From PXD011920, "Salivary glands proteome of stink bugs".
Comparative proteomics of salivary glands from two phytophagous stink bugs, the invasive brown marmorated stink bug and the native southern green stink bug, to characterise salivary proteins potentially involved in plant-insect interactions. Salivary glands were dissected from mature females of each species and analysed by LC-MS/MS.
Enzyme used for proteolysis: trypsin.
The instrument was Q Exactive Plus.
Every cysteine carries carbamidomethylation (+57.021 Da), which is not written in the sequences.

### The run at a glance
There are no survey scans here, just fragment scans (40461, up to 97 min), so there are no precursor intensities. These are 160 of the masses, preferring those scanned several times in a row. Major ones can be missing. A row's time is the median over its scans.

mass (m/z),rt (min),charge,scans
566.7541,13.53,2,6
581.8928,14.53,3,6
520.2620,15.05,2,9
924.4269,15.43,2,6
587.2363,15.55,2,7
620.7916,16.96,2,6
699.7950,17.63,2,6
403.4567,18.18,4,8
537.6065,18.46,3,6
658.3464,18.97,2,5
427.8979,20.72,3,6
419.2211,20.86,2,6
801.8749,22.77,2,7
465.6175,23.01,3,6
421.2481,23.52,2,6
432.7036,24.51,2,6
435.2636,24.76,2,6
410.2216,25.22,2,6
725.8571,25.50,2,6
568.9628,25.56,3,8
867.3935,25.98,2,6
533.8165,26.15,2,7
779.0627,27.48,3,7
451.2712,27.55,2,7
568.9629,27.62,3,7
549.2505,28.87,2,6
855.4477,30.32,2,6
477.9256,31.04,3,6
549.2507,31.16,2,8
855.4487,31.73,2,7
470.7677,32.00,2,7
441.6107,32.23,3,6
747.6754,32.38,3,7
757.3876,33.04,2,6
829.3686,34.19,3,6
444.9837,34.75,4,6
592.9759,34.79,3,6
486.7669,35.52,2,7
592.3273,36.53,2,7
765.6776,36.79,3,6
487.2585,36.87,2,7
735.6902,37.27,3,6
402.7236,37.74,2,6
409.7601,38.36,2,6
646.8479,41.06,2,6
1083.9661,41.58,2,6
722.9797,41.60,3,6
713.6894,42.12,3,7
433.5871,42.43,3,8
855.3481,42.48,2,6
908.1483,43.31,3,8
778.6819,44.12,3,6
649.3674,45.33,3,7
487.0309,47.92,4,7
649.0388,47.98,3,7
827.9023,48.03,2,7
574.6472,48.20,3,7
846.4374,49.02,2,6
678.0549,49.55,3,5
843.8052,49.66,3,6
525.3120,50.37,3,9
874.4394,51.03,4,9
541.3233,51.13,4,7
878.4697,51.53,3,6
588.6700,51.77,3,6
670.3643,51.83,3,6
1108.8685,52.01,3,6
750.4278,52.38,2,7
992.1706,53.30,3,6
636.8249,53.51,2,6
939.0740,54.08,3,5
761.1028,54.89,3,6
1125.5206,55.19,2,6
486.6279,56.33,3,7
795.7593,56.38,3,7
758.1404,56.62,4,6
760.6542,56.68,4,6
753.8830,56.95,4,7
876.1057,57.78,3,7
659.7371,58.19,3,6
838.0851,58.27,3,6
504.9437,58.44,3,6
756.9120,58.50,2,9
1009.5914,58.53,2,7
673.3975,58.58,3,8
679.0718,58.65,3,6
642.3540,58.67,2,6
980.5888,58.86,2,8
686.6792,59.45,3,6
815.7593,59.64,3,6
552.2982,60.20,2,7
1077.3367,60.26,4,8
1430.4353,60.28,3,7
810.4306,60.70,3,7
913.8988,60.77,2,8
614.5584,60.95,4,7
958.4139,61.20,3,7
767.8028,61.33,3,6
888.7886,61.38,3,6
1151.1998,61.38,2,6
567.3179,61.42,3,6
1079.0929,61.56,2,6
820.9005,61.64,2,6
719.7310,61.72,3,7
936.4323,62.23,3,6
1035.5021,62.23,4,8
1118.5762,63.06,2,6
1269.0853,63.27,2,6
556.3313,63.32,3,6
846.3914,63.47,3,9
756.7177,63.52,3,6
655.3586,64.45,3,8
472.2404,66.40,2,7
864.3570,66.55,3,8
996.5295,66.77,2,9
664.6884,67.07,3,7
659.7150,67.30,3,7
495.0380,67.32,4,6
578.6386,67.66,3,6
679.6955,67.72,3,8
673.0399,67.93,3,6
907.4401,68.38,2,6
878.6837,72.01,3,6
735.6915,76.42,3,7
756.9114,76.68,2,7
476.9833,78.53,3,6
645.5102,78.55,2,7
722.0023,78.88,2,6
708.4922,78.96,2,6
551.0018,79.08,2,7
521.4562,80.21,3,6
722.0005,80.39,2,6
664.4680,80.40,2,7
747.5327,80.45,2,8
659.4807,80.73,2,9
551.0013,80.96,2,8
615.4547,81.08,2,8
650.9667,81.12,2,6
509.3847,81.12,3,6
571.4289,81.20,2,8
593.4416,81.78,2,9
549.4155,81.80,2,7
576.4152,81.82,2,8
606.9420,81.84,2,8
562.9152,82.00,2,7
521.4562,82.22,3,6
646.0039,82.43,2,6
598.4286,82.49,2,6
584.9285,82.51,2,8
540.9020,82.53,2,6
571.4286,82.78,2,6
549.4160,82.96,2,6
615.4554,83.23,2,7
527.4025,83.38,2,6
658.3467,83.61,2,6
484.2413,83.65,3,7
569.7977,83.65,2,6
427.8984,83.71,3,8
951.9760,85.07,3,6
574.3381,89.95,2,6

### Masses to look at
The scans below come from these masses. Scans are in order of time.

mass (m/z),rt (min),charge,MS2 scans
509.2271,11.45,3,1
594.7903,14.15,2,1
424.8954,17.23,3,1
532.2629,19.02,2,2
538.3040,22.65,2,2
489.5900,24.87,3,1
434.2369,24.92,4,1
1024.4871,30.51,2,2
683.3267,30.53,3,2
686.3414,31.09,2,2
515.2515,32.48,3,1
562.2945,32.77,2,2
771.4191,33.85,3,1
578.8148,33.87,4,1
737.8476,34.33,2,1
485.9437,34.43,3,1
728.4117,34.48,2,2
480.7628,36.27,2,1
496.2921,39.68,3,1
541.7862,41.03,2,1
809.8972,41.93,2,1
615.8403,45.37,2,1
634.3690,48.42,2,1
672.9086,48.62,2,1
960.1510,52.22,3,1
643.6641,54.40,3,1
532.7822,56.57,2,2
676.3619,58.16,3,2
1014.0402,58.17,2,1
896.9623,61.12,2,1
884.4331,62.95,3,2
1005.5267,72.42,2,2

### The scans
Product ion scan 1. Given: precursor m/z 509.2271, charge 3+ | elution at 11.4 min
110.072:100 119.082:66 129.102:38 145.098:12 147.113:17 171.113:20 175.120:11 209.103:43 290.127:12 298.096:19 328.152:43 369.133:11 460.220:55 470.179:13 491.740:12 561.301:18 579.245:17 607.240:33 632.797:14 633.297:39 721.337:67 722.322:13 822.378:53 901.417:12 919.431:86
Peak identities:
  110.07 imm(H)
  919.43 y8+
  721.34 y6+
  460.22 y8++
  822.38 y7+
  209.10 int(HA)
  607.24 b5+
  171.11 int(AV)
  298.10 int(CH)
  561.30 y5+
  579.25 a5+
  632.80 y11++
  470.18 b4+
  901.42 y8-H2O+
  369.13 int(CHA)
  175.12 y1+
Putative peptide: TCHAHPTCSEAVR
Confidence: 0.99

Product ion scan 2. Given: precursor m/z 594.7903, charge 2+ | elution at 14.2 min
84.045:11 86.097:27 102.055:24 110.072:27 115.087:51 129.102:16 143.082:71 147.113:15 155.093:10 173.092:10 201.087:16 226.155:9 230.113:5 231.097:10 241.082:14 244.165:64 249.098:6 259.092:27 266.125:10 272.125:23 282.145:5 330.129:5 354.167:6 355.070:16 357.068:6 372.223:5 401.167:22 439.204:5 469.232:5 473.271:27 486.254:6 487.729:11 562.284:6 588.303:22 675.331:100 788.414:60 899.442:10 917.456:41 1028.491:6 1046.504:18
Peak identities:
  675.33 y6+
  143.08 b2+
  244.17 y2+
  788.41 y7+
  115.09 a2+
  917.46 y8+
  86.10 imm(L/I)
  473.27 y4+
  259.09 int(EE)
  102.06 imm(E)
  272.13 b3+
  401.17 b4+
  588.30 y5+
  1046.50 y9+
  201.09 int(AE)
  129.10 y1-H2O+
  147.11 y1+
  241.08 int(EE-H2O)
  84.05 imm(E-H2O)
  173.09 int(AE-CO)
  899.44 y8-H2O+
  231.10 int(EE-CO)
  226.16 y2-H2O+
  1028.49 y9-H2O+
  330.13 int(AEE)
  372.22 y3+
  230.11 int(TQ)
Putative peptide: AAEELSDTQPK
Confidence: 0.99

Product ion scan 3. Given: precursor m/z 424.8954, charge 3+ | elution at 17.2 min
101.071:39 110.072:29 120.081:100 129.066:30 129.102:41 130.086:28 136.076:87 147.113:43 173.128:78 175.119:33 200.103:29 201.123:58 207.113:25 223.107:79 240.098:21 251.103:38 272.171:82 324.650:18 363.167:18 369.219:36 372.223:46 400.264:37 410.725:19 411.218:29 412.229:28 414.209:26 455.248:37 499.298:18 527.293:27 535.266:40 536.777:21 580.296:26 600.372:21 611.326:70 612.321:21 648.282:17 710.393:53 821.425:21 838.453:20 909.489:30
Peak identities:
  136.08 imm(Y)
  223.11 int(SY-CO)
  173.13 a2+
  611.33 y5+
  201.12 b2+
  710.39 y6+
  147.11 y1+
  129.10 y1-H2O+
  101.07 imm(Q)
  251.10 int(SY)
  455.25 y8++
  909.49 y8+
  411.22 y7-NH3++
  200.10 int(AQ)
  110.07 imm(H)
  130.09 y1-NH3+
  412.23 y3+
  580.30 y10++
  821.43 y7-NH3+
  536.78 y9++
  838.45 y7+
  363.17 int(YAQ)
Putative peptide: LSYAQVAQHQK
Confidence: 0.99

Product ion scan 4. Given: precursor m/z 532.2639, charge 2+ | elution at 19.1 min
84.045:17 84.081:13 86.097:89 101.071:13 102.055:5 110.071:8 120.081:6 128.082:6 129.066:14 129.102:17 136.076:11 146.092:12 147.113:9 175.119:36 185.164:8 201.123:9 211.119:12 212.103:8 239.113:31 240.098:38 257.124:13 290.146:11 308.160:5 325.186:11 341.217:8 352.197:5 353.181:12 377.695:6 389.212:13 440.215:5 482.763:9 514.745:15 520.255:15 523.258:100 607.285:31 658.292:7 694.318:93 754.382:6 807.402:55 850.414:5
Peak identities:
  523.26 precursor-H2O++
  694.32 y6+
  86.10 imm(L/I)
  807.40 y7+
  240.10 b2-NH3+
  175.12 y1+
  239.11 b2-H2O+
  607.29 y5+
  84.05 imm(Q-NH3)
  520.26 y4+
  257.12 b2+
  101.07 a1+
  389.21 y3+
  353.18 b3-NH3+
  290.15 y2+
  201.12 int(IS)
  658.29 b6-NH3+
  352.20 b3-H2O+
  440.22 b4-NH3+
Putative peptide: QQISSMVDR
Confidence: 0.99

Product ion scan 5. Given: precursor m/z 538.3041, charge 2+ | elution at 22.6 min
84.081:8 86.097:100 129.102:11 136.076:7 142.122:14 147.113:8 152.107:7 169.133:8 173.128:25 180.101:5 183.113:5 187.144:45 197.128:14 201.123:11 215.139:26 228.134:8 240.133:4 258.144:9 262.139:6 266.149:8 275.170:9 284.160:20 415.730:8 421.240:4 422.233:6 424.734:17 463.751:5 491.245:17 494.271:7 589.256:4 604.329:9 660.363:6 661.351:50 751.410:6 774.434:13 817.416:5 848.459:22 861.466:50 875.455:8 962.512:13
Peak identities:
  86.10 imm(L/I)
  861.47 y8+
  661.35 y6+
  187.14 a2+
  215.14 b2+
  173.13 int(SL-CO)
  284.16 b3-H2O+
  491.25 y4+
  197.13 b2-H2O+
  962.51 y9+
  774.43 y7+
  129.10 y1-H2O+
  201.12 int(SL)
  258.14 y2-NH3+
  604.33 y5+
  275.17 y2+
  147.11 y1+
  84.08 imm(K-NH3)
  422.23 y8-H2O++
  183.11 int(SL-H2O)
Putative peptide: LTSLGLSEQK
Confidence: 0.99

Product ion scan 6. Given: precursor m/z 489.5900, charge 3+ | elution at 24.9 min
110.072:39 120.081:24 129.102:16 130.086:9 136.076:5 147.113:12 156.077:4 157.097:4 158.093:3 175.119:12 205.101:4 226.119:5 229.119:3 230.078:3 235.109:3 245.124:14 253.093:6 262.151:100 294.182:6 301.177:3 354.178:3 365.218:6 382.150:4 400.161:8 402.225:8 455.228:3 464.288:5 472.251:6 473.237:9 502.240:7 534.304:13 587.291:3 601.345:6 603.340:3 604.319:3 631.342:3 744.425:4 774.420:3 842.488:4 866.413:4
Peak identities:
  110.07 imm(H)
  120.08 imm(F)
  129.10 y1-H2O+
  534.30 y9++
  147.11 y1+
  130.09 y1-NH3+
  402.23 y10+++
  400.16 b3+
  502.24 b8++
  365.22 y3+
  253.09 int(DH)
  294.18 y2+
  601.35 y5+
  226.12 int(PQ)
  464.29 y4+
  866.41 b7+
  382.15 b3-H2O+
  842.49 y7+
  587.29 b10++
  354.18 int(PQQ)
  301.18 y5++
  235.11 a2+
  604.32 int(PQQLH)
Putative peptide: FDHPQQLHVAFK
Confidence: 0.99

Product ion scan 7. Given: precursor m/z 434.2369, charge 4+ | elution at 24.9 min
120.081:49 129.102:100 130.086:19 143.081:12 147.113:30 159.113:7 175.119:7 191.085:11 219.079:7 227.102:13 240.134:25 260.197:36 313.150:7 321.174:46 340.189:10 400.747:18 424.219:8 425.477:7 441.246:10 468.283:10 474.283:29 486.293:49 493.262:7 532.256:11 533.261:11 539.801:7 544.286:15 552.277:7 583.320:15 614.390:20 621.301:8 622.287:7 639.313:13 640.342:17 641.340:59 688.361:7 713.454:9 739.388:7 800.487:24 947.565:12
Peak identities: nothing assigned
Putative peptide: not identified

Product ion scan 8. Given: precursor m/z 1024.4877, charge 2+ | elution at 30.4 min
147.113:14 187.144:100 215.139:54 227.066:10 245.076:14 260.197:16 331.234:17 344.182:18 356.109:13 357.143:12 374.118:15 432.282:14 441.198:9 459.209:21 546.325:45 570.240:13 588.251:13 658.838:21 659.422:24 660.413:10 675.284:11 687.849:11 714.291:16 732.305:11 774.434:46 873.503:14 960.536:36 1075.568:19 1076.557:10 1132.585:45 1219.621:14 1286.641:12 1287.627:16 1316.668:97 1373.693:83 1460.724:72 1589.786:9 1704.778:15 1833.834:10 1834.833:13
Peak identities:
  187.14 a2+
  1316.67 y13+
  1373.69 y14+
  1460.72 y15+
  215.14 b2+
  774.43 y7+
  546.33 y5+
  1132.59 y11+
  960.54 y9+
  658.84 y13++
  459.21 b4+
  1075.57 y10+
  344.18 b3+
  331.23 y3+
  260.20 y2+
  714.29 b7-H2O+
  374.12 int(EDE)
  1704.78 y17+
  245.08 int(ED)
  147.11 y1+
  873.50 y8+
  1219.62 y12+
  432.28 y4+
  570.24 b5-H2O+
  356.11 int(EDE-H2O)
  1834.83 y18+ M+1
  588.25 b5+
  357.14 int(PSGD)
  732.31 b7+
  675.28 b6+
  227.07 int(ED-H2O)
  1833.83 y18+
  441.20 b4-H2O+
Putative peptide: TIEDESGPSGDSVDINTALK
Confidence: 0.99

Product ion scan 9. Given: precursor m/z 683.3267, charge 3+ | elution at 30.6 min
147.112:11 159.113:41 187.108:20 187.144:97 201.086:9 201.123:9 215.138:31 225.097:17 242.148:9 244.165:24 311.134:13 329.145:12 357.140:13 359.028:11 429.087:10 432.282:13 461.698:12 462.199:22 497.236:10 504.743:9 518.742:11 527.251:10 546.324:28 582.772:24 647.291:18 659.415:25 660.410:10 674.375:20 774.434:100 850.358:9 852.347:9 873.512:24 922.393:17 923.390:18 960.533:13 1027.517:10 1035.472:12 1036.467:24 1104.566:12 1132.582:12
Same neutral mass as scan 8, at another charge and at about the same time. Recurring here: scan 8's b2+, y1+, y4+, y5+, y7+, y9+ and y11+.
Peak identities:
  774.43 y7+
  187.14 a2+
  159.11 int(SV-CO)
  215.14 b2+
  546.32 y5+
  187.11 int(SV)
  357.14 int(PSGD)
  960.53 y9+
  432.28 y4+
  329.15 int(SGPS)
  1132.58 y11+
  147.11 y1+
Putative peptide: TIEDESGPSGDSVDINTALK
Confidence: 0.90

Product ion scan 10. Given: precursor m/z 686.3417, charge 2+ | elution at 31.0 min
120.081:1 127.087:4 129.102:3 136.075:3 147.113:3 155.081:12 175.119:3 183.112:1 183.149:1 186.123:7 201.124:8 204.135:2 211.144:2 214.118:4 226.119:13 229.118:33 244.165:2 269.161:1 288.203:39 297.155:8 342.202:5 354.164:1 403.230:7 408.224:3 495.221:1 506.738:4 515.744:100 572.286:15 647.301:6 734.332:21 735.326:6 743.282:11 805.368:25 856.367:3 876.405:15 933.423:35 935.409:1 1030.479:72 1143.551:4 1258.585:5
Peak identities:
  515.74 y10++
  1030.48 y10+
  288.20 y2+
  933.42 y9+
  229.12 b2+
  805.37 y7+
  734.33 y6+
  876.41 y8+
  572.29 y11++
  226.12 int(PGA)
  155.08 int(PG)
  201.12 a2+
  297.16 int(PGAA)
  403.23 y3+
  647.30 y5+
  1258.59 y12+
  342.20 b3+
  506.74 y10-H2O++
  127.09 int(PG-CO)
  175.12 y1+
  211.14 int(LP)
  183.15 int(LP-CO)
Putative peptide: IDLPGAASEDDLR
Confidence: 0.99

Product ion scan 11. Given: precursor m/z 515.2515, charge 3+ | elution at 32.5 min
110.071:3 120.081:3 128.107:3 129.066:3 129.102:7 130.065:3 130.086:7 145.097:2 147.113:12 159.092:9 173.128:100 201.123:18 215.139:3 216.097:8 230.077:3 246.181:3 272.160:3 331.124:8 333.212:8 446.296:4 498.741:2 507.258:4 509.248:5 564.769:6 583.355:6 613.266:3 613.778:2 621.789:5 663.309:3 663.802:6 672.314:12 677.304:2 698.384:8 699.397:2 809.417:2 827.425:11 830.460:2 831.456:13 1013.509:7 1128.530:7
Peak identities:
  173.13 a2+
  201.12 b2+
  672.31 y11++
  147.11 y1+
  827.43 y7+
  159.09 imm(W)
  331.12 int(TND)
  698.38 y6+
  333.21 y3+
  216.10 int(TN)
  130.09 y1-NH3+
  129.10 y1-H2O+
  1013.51 y8+
  1128.53 y9+
  663.80 y11-NH3++
  583.36 y5+
  564.77 y9++
  621.79 y10++
  509.25 precursor-H2O+++
  446.30 y4+
  507.26 y8++
  110.07 imm(H)
  246.18 y2+
  663.31 y11-H2O++
  215.14 y4-NH3++
  230.08 int(ND)
  498.74 y8-NH3++
  809.42 y7-H2O+
Putative peptide: SLTNDWEDHLSVK
Confidence: 0.99

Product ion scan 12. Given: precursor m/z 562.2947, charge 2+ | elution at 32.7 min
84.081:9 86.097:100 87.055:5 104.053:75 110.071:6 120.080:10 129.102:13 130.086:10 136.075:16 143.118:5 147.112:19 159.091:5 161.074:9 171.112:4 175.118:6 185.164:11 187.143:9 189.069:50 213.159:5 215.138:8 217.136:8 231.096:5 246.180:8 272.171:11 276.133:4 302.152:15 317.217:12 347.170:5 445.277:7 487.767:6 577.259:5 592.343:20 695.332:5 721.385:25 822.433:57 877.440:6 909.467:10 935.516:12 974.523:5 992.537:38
Peak identities:
  86.10 imm(L/I)
  104.05 imm(M)
  822.43 y7+
  189.07 b2+
  992.54 y9+
  721.39 y6+
  592.34 y5+
  147.11 y1+
  302.15 b3+
  129.10 y1-H2O+
  935.52 y8+
  317.22 y3+
  130.09 y1-NH3+
  120.08 imm(F)
  161.07 a2+
  187.14 int(LT-CO)
  84.08 imm(K-NH3)
  215.14 int(LT)
  246.18 y2+
  445.28 y4+
  487.77 y9-H2O++
  143.12 int(GL-CO)
  347.17 int(FQA)
  231.10 int(TE)
  974.52 y9-H2O+
  276.13 int(FQ)
  171.11 int(GL)
Putative peptide: MGLTEFQAVK
Confidence: 0.99

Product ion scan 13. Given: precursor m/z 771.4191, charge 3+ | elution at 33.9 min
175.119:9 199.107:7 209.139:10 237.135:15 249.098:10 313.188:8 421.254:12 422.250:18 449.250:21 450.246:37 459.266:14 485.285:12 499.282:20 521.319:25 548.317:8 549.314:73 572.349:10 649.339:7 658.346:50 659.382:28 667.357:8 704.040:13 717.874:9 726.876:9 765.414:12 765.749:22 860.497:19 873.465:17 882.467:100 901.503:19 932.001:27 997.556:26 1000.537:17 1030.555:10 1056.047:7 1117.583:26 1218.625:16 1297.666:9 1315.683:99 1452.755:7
Peak identities:
  882.47 y16++
  1315.68 y12+
  549.31 b5+
  658.35 y12++
  450.25 b4+
  659.38 y6+
  932.00 y17++
  997.56 b9+
  1117.58 y10+
  521.32 a5+
  765.75 precursor-H2O+++ M+1
  449.25 int(PTLH)
  499.28 b9++
  901.50 y8+
  860.50 b8+
  422.25 a4+
  1000.54 y18++
  873.47 y16-H2O++
  1218.63 y11+
  237.14 int(HV)
  459.27 y4+
  765.41 precursor-H2O+++
  209.14 int(HV-CO)
  572.35 y5+
  1030.56 y9+
  717.87 y13-H2O++
  726.88 y13++
  1297.67 y12-H2O+
  175.12 y1+
  667.36 y18+++
  313.19 b3+
  1056.05 y19-NH3++
  649.34 y12-H2O++
  1452.76 y13+
  199.11 int(PT)
Putative peptide: LAQHVPTLHPTSEELSIGNIR
Confidence: 0.99

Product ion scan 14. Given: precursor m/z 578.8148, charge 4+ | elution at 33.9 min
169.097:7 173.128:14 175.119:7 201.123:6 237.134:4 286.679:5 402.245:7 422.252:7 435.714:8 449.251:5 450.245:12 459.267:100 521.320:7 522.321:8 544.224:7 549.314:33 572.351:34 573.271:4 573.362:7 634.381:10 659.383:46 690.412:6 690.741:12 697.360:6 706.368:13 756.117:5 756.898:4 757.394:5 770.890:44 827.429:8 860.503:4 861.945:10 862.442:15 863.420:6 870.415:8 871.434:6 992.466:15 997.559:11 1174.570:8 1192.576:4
Same neutral mass as scan 13, in a different charge state and at about the same time. The peaks in common include that scan's b4+, b5+, b8+, b9+, y1+, y4+, y5+ and y6+.
Peak identities:
  459.27 y4+
  659.38 y6+
  770.89 b14++
  572.35 y5+
  549.31 b5+
  862.44 b16-NH3++
  173.13 int(LS-CO)
  706.37 b13++
  450.25 b4+
  997.56 b9+
  861.95 b16-H2O++
  827.43 b15++
  521.32 a5+
  422.25 a4+
  175.12 y1+
  402.25 y3+
  544.22 int(PTSEE)
  697.36 b13-H2O++
  201.12 int(LS)
  286.68 y5++
  449.25 int(PTLH)
  237.13 int(HV)
  860.50 b8+
Putative peptide: LAQHVPTLHPTSEELSIGNIR
Confidence: 0.99

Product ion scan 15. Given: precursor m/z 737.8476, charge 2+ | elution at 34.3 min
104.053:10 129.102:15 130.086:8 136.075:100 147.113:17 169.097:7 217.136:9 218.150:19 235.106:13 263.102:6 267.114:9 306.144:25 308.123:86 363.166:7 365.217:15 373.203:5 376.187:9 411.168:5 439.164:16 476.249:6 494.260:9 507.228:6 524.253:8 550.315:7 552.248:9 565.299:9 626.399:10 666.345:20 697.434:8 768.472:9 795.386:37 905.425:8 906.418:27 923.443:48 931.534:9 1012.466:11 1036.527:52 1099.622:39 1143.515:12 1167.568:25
Peak identities:
  136.08 imm(Y)
  308.12 b3+
  1036.53 y9+
  923.44 y8+
  795.39 y7+
  906.42 y8-NH3+
  1167.57 y10+
  666.35 y6+
  218.15 y2+
  147.11 y1+
  439.16 b4+
  365.22 y3+
  129.10 y1-H2O+
  104.05 imm(M)
  552.25 b5+
  565.30 y5+
  494.26 y4+
  524.25 a5+
  130.09 y1-NH3+
  476.25 y4-H2O+
  411.17 a4+
Putative peptide: SGYMLQETAEFAK
Confidence: 0.99

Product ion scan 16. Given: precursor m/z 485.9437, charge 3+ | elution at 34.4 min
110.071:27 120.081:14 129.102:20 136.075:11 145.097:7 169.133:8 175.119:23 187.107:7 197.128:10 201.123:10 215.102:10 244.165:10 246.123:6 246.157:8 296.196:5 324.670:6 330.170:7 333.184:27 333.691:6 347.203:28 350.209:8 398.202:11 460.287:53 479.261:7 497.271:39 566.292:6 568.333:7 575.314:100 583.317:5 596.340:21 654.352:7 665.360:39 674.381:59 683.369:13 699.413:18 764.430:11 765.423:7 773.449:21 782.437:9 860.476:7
Peak identities:
  575.31 y5+
  674.38 y6+
  460.29 y4+
  665.36 b7-H2O+
  497.27 b5+
  347.20 y3+
  175.12 y1+
  596.34 b6+
  773.45 y7+
  683.37 b7+
  398.20 int(PVSN)
  764.43 b8-H2O+
  215.10 int(VD)
  197.13 b2+
  782.44 b8+
  246.16 y2+
  169.13 a2+
  479.26 b5-H2O+
  860.48 y8+
  187.11 int(VS)
  296.20 b3+
Putative peptide: VPVSNVSVVDLTAR
Confidence: 0.95

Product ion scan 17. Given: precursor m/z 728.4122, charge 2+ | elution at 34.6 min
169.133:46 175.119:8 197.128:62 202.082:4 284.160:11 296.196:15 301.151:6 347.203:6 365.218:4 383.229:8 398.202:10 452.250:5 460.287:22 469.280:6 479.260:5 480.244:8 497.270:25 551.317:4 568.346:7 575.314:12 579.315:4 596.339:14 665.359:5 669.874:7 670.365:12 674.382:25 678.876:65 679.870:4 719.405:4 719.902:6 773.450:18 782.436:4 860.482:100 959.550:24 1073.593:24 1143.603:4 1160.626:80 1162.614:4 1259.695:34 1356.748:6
The same neutral mass as scan 16, at another charge and at about the same time. Shared peaks include that scan's b8+, y1+, y3+, y4+, y5+, y6+, y7+ and y8+.
Peak identities:
  860.48 y8+
  1160.63 y11+
  678.88 y13++
  197.13 b2+
  169.13 a2+
  1259.70 y12+
  674.38 y6+
  497.27 b5+
  959.55 y9+
  1073.59 y10+
  460.29 y4+
  773.45 y7+
  296.20 b3+
  596.34 b6+
  575.31 y5+
  670.37 y13-NH3++
  284.16 int(PVS)
  398.20 int(PVSN)
  480.24 b5-NH3+
  383.23 b4+
  175.12 y1+
  568.35 a6+
  669.87 y13-H2O++
  719.90 precursor-NH3++
  469.28 a5+
  301.15 int(VSN)
  347.20 y3+
  1356.75 y13+
  479.26 b5-H2O+
  665.36 b7-H2O+
  1143.60 y11-NH3+
  579.32 b6-NH3+
  202.08 int(SN)
  719.41 precursor-H2O++
  782.44 b8+
  365.22 b4-H2O+
Putative peptide: VPVSNVSVVDLTAR
Confidence: 0.99

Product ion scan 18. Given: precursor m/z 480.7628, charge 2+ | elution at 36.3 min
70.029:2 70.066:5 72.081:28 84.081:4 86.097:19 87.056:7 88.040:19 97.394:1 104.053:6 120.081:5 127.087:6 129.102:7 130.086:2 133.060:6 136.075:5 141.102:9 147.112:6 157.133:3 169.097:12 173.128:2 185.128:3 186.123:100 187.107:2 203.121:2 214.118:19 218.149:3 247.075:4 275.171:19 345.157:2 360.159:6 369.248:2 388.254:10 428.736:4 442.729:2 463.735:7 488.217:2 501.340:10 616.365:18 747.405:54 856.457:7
Peak identities: nothing assigned
Putative peptide: no reliable match

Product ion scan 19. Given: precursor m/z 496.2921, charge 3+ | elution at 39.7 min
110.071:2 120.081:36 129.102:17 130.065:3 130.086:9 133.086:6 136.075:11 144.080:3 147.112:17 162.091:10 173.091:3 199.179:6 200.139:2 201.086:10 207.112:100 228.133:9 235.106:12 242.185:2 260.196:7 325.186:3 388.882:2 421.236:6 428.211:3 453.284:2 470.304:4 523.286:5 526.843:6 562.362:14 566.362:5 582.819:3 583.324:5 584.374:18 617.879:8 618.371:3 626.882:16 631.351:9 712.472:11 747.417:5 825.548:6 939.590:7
Peak identities:
  207.11 a2+
  120.08 imm(F)
  584.37 y5+
  129.10 y1-H2O+
  147.11 y1+
  626.88 y11++
  562.36 y10++
  235.11 b2+
  712.47 y6+
  201.09 int(EA)
  228.13 int(LN)
  130.09 y1-NH3+
  617.88 y11-H2O++
  939.59 y8+
  260.20 y2+
  825.55 y7+
  526.84 y9++
  470.30 y8++
  618.37 y11-NH3++
  325.19 int(PNL)
  428.21 int(EALN)
  173.09 int(EA-CO)
  242.19 y2-H2O+
  200.14 int(LN-CO)
Putative peptide: SFEALNLKPNLLK
Confidence: 0.99

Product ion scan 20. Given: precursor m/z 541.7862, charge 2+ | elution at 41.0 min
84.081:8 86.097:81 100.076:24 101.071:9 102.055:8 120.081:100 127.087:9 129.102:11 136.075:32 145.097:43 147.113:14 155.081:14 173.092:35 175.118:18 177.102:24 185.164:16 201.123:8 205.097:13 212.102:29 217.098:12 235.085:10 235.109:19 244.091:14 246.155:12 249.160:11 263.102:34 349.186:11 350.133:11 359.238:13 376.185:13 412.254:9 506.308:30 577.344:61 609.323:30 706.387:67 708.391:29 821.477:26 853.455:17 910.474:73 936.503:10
Peak identities:
  120.08 imm(F)
  86.10 imm(L/I)
  910.47 y8+
  706.39 y6+
  577.34 y5+
  145.10 a2+
  173.09 b2+
  506.31 y4+
  212.10 b3-H2O+
  177.10 int(GF-CO)
  175.12 y1+
  853.46 y7+
  155.08 b2-H2O+
  359.24 y3+
  205.10 int(GF)
  246.16 y2+
  102.06 imm(E)
Putative peptide: ATGFEAFLAR
Confidence: 0.99

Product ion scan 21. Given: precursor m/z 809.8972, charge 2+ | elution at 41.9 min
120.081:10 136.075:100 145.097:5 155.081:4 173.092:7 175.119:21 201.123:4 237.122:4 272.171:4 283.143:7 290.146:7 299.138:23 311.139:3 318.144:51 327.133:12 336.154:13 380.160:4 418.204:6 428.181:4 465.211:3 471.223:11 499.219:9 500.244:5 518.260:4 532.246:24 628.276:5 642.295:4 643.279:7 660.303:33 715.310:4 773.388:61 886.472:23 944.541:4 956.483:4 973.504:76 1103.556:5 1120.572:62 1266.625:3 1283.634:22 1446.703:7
Peak identities:
  136.08 imm(Y)
  973.50 y8+
  1120.57 y9+
  773.39 y6+
  318.14 b3-H2O+
  660.30 y5+
  532.25 y4+
  299.14 int(YY-CO)
  886.47 y7+
  1283.63 y10+
  175.12 y1+
  336.15 b3+
  327.13 int(YY)
  471.22 a4+
  120.08 imm(F)
  499.22 b4+
  283.14 int(YF-CO)
  173.09 b2+
  1446.70 y11+
  290.15 y2+
  643.28 y5-NH3+
  418.20 y3+
  145.10 a2+
  628.28 b5-H2O+
  201.12 int(SI)
  715.31 b6-H2O+
  956.48 y8-NH3+
  428.18 int(TYY)
  642.30 y5-H2O+
  155.08 b2-H2O+
  311.14 int(YF)
Putative peptide: ATYYFSILQNQDR
Confidence: 0.99

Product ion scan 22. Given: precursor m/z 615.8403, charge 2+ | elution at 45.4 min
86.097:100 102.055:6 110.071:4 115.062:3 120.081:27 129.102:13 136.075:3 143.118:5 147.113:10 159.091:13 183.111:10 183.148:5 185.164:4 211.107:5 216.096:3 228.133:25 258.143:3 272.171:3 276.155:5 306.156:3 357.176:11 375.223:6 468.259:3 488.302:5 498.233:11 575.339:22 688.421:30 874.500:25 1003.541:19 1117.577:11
Peak identities:
  86.10 imm(L/I)
  688.42 y6+
  228.13 b2+
  874.50 y7+
  575.34 y5+
  1003.54 y8+
  159.09 imm(W)
  129.10 y1-H2O+
  1117.58 y9+
  357.18 b3+
  147.11 y1+
  375.22 y3+
  102.06 imm(E)
  276.16 y2+
  488.30 y4+
  211.11 b2-NH3+
  258.14 y2-H2O+
Putative peptide: INEWLSLVEK
Confidence: 0.99

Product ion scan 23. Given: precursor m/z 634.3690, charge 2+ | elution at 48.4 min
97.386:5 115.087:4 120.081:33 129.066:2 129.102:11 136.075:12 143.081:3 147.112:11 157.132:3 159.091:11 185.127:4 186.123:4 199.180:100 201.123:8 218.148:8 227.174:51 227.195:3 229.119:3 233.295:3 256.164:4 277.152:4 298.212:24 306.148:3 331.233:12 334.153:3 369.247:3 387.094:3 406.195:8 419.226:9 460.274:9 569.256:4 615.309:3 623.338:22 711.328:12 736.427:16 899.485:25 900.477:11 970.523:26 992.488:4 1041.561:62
Peak identities: nothing assigned
Putative peptide: no reliable match

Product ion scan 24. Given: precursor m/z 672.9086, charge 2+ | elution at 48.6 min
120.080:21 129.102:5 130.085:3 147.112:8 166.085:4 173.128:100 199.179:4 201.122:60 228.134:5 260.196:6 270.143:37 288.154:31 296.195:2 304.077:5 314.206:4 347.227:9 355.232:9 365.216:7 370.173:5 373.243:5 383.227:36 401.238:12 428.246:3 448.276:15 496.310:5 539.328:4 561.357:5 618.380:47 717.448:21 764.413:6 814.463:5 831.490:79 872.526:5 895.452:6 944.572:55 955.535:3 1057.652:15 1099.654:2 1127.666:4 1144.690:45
Peak identities:
  173.13 a2+
  831.49 y8+
  201.12 b2+
  944.57 y9+
  618.38 y6+
  1144.69 y11+
  270.14 b3-H2O+
  383.23 b4-H2O+
  288.15 b3+
  717.45 y7+
  448.28 y4+
  1057.65 y10+
  401.24 b4+
  347.23 y3+
  147.11 y1+
  260.20 y2+
  228.13 int(IN)
  129.10 y1-H2O+
  561.36 y5+
  373.24 a4+
  814.46 y8-NH3+
  496.31 b5-H2O+
  314.21 int(LSL)
  1127.67 y11-NH3+
  428.25 int(SLIN)
  130.09 y1-NH3+
  296.20 int(LSL-H2O)
Putative peptide: SLSLINVGLTSLK
Confidence: 0.99

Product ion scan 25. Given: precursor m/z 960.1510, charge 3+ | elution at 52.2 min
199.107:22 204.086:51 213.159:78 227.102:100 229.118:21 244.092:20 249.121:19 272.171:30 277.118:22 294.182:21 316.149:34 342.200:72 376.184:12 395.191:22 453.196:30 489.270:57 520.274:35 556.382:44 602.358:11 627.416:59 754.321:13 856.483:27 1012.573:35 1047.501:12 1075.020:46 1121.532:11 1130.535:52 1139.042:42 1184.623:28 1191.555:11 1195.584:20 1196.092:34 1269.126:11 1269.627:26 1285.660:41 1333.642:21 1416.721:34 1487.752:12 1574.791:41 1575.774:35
Peak identities:
  213.16 b2+
  342.20 b3+
  627.42 y6+
  489.27 b4+
  1130.54 y22-NH3++
  1075.02 y21++
  556.38 y5+
  1139.04 y22++
  1285.66 y13+
  1574.79 y16+
  1575.77 b14-H2O+
  1012.57 y10+
  1416.72 y14+
  1196.09 y23++ M+1
  1184.62 y12+
  856.48 y8+
  1269.63 y24++ M+1
  277.12 int(EF)
  229.12 int(VE)
  1333.64 y25++
  244.09 int(NE)
  1195.58 y23++
  249.12 int(EF-CO)
  1487.75 y15+
  376.18 int(VEF)
  1269.13 y24++
  1191.56 b10+
  602.36 b5+
Putative peptide: IVEFLQSMNEISAMTGDGVNDAPALKK
Confidence: 0.99

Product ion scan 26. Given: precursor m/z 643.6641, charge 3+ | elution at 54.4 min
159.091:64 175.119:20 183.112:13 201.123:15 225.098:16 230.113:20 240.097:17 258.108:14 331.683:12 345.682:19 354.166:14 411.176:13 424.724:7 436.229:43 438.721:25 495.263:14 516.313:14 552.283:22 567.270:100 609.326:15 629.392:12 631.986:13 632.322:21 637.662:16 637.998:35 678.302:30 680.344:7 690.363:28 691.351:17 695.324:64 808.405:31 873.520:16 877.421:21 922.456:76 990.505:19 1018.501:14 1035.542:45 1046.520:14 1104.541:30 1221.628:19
Peak identities:
  567.27 y4+
  922.46 y7+
  159.09 imm(W)
  695.32 y5+
  1035.54 y8+
  436.23 y3+
  638.00 precursor-NH3+++
  808.41 y6+
  1104.54 b9-NH3+
  678.30 y5-NH3+
  690.36 b6-H2O+
  438.72 b7-H2O++
  552.28 b9-H2O++
  877.42 b7-NH3+
  230.11 a2+
  175.12 y1+
  990.51 b8-NH3+
  345.68 b6-H2O++
  1221.63 y9+
  240.10 b2-H2O+
  225.10 int(SH)
  637.66 precursor-H2O+++
  609.33 b10-NH3++
  201.12 int(LS)
  354.17 b3-NH3+
  1018.50 y8-NH3+
  258.11 b2+
  495.26 b8-H2O++
  411.18 int(SHW)
  183.11 int(LS-H2O)
Putative peptide: QELLSHWLNLQMFNR
Confidence: 0.99

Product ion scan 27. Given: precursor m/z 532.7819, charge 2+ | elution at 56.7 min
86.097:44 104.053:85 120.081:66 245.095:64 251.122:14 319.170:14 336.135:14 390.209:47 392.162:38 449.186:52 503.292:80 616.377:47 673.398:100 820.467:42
Peak identities:
  673.40 y7+
  104.05 imm(M)
  503.29 y5+
  120.08 imm(F)
  245.10 b2+
  449.19 b4+
  616.38 y6+
  390.21 y4+
  86.10 imm(L/I)
  820.47 y8+
  392.16 b3+
  319.17 y3+
  336.14 int(MFG)
Putative peptide: [Acetyl]-AMFGLLASGR
Confidence: 0.99

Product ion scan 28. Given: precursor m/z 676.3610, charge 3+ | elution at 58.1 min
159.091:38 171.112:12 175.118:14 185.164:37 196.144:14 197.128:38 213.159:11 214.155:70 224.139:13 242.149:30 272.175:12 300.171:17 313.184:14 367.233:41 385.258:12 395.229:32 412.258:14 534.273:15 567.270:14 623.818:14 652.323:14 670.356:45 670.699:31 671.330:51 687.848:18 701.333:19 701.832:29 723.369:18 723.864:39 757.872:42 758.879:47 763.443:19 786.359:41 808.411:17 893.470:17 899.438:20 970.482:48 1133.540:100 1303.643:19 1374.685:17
Peak identities:
  1133.54 y9+
  214.16 a2+
  671.33 y5+
  970.48 y8+
  758.88 y14++
  670.36 precursor-H2O+++
  786.36 y6+
  185.16 int(LV-CO)
  395.23 b4-NH3+
  670.70 precursor-NH3+++
  242.15 b2+
  899.44 y7+
  763.44 b9-H2O+
  1303.64 y11+
  723.37 y13++
  687.85 y12++
  1374.69 y12+
  808.41 y15++
  893.47 y17++
  534.27 y4+
  175.12 y1+
  567.27 y9++
  623.82 y10++
  412.26 b4+
  652.32 y11++
  224.14 b2-H2O+
  171.11 int(IG)
  213.16 int(LV)
Putative peptide: QIGLVAAAGIYALDHMVER
Confidence: 0.99

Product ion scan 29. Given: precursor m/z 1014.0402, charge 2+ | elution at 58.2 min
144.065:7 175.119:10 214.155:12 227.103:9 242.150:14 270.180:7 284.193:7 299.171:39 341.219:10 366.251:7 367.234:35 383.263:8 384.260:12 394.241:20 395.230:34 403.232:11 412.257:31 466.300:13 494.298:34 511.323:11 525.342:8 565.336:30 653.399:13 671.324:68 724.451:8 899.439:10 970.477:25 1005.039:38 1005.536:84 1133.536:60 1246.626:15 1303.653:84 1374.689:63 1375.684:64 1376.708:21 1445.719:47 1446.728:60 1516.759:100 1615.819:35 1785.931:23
Same neutral mass as scan 28, in a different charge state and at about the same time. Recurring here: scan 28's b4+, y1+, y5+, y7+, y8+, y9+, y11+ and y12+.
Peak identities:
  1516.76 y14+
  1005.54 precursor-NH3++
  1303.65 y11+
  671.32 y5+
  1375.68 y12+ M+1
  1374.69 y12+
  1133.54 y9+
  1446.73 y13+ M+1
  1445.72 y13+
  299.17 b3+
  1005.04 precursor-H2O++
  1615.82 y15+
  494.30 b5-NH3+
  395.23 b4-NH3+
  412.26 b4+
  565.34 b6-NH3+
  970.48 y8+
  1785.93 y17+
  394.24 b4-H2O+
  1246.63 y10+
  242.15 b2+
  653.40 b7+
  384.26 a4+
  214.16 a2+
  511.32 b5+
  403.23 y3+
  341.22 int(GLVA)
  899.44 y7+
  175.12 y1+
  383.26 int(IGLV)
  270.18 int(GLV)
Putative peptide: QIGLVAAAGIYALDHMVER
Confidence: 0.99

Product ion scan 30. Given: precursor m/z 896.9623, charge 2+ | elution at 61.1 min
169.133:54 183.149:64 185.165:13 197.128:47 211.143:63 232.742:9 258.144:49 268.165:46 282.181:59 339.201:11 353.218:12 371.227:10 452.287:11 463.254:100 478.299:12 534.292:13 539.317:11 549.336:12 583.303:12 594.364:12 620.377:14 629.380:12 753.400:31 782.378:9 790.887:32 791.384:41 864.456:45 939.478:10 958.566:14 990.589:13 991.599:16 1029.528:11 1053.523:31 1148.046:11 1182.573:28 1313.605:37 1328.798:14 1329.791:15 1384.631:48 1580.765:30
Peak identities:
  1384.63 y11+
  268.17 int(PVA)
  791.38 y13++ M+1
  1313.61 y10+
  790.89 y13++
  1053.52 y8+
  753.40 y6+
  1580.77 y13+
  1182.57 y9+
  185.17 a2+
  583.30 y4+
  939.48 y7+
  782.38 y13-NH3++
Putative peptide: LVPVAMENWGLFNFR
Confidence: 0.99

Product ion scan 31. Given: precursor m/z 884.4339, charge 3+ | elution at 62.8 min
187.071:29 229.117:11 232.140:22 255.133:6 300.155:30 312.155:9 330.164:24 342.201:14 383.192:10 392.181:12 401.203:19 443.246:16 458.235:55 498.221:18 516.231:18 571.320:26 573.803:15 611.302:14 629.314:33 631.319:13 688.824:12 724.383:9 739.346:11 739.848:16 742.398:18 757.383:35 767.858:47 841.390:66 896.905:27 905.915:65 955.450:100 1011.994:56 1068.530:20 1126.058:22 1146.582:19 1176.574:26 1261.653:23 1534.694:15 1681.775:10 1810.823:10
Peak identities:
  955.45 y18++
  841.39 y16++
  905.92 y17++
  1011.99 y19++
  458.24 y4+
  767.86 y15++
  757.38 y7+
  629.31 b6+
  300.16 b3+
  187.07 b2+
  896.91 y17-H2O++
  1176.57 y22++
  571.32 y5+
  330.16 int(LTD)
  1126.06 y21++
  232.14 y2+
  1068.53 y20++
  401.20 b4+
  1146.58 y11+
  498.22 b5-H2O+
  516.23 b5+
  742.40 b7+
  443.25 y8++
  739.85 y14++ M+1
  573.80 y11++
  1534.69 y15+
  611.30 b6-H2O+
  342.20 int(DLL)
  631.32 y12++
  688.82 y13++
  739.35 y14++
  229.12 int(DL)
  1681.78 y16+
  383.19 b4-H2O+
  1810.82 y17+
  724.38 b7-H2O+
  312.16 int(LTD-H2O)
Putative peptide: DALTDLLVEFGTDDGGFKGELPEGR
Confidence: 0.99

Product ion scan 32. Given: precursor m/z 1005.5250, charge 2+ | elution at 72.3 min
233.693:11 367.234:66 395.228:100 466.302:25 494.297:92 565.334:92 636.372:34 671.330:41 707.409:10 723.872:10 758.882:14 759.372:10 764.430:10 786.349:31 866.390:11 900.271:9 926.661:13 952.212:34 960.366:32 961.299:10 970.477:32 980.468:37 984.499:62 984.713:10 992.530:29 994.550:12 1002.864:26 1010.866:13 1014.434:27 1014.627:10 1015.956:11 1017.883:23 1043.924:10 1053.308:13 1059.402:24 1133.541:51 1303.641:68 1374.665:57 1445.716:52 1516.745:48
Compared with scan 28, this peptide measures about 17.03 Da lighter. Recurring here: scan 28's y5+, y6+, y8+, y9+, y11+, y12+ and y14++. Shifted by that mass: scan 28's b4+ to 395.23.
Peak identities:
  395.23 b4+
  494.30 b5+
  565.33 b6+
  1303.64 y11+
  367.23 a4+
  1374.67 y12+
  1445.72 y13+
  1133.54 y9+
  1516.75 y14+
  671.33 y5+
  636.37 b7+
  970.48 y8+
  786.35 y6+
  466.30 a5+
  758.88 y14++
  764.43 b9+
  707.41 b8+
Putative peptide: [Gln->pyro-Glu]-QIGLVAAAGIYALDHMVER
Confidence: 0.99

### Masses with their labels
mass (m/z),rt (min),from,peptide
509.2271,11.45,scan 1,TCHAHPTCSEAVR
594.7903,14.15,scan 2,AAEELSDTQPK
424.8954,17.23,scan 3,LSYAQVAQHQK
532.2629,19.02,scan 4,QQISSMVDR
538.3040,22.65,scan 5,LTSLGLSEQK
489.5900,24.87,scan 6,FDHPQQLHVAFK
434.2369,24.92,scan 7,no label
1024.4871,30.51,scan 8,TIEDESGPSGDSVDINTALK
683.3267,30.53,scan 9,TIEDESGPSGDSVDINTALK
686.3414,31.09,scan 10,IDLPGAASEDDLR
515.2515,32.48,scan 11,SLTNDWEDHLSVK
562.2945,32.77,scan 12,MGLTEFQAVK
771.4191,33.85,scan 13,LAQHVPTLHPTSEELSIGNIR
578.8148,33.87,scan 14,LAQHVPTLHPTSEELSIGNIR
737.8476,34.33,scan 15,SGYMLQETAEFAK
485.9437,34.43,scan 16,VPVSNVSVVDLTAR
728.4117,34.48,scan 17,VPVSNVSVVDLTAR
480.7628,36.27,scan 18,no label
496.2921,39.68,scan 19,SFEALNLKPNLLK
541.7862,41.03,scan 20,ATGFEAFLAR
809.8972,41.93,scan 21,ATYYFSILQNQDR
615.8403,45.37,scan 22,INEWLSLVEK
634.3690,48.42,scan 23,no label
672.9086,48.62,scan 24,SLSLINVGLTSLK
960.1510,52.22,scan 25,IVEFLQSMNEISAMTGDGVNDAPALKK
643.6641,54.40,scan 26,QELLSHWLNLQMFNR
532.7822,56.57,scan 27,[Acetyl]-AMFGLLASGR
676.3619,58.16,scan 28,QIGLVAAAGIYALDHMVER
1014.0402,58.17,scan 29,QIGLVAAAGIYALDHMVER
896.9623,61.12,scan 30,LVPVAMENWGLFNFR
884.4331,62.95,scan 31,DALTDLLVEFGTDDGGFKGELPEGR
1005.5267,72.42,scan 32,[Gln->pyro-Glu]-QIGLVAAAGIYALDHMVER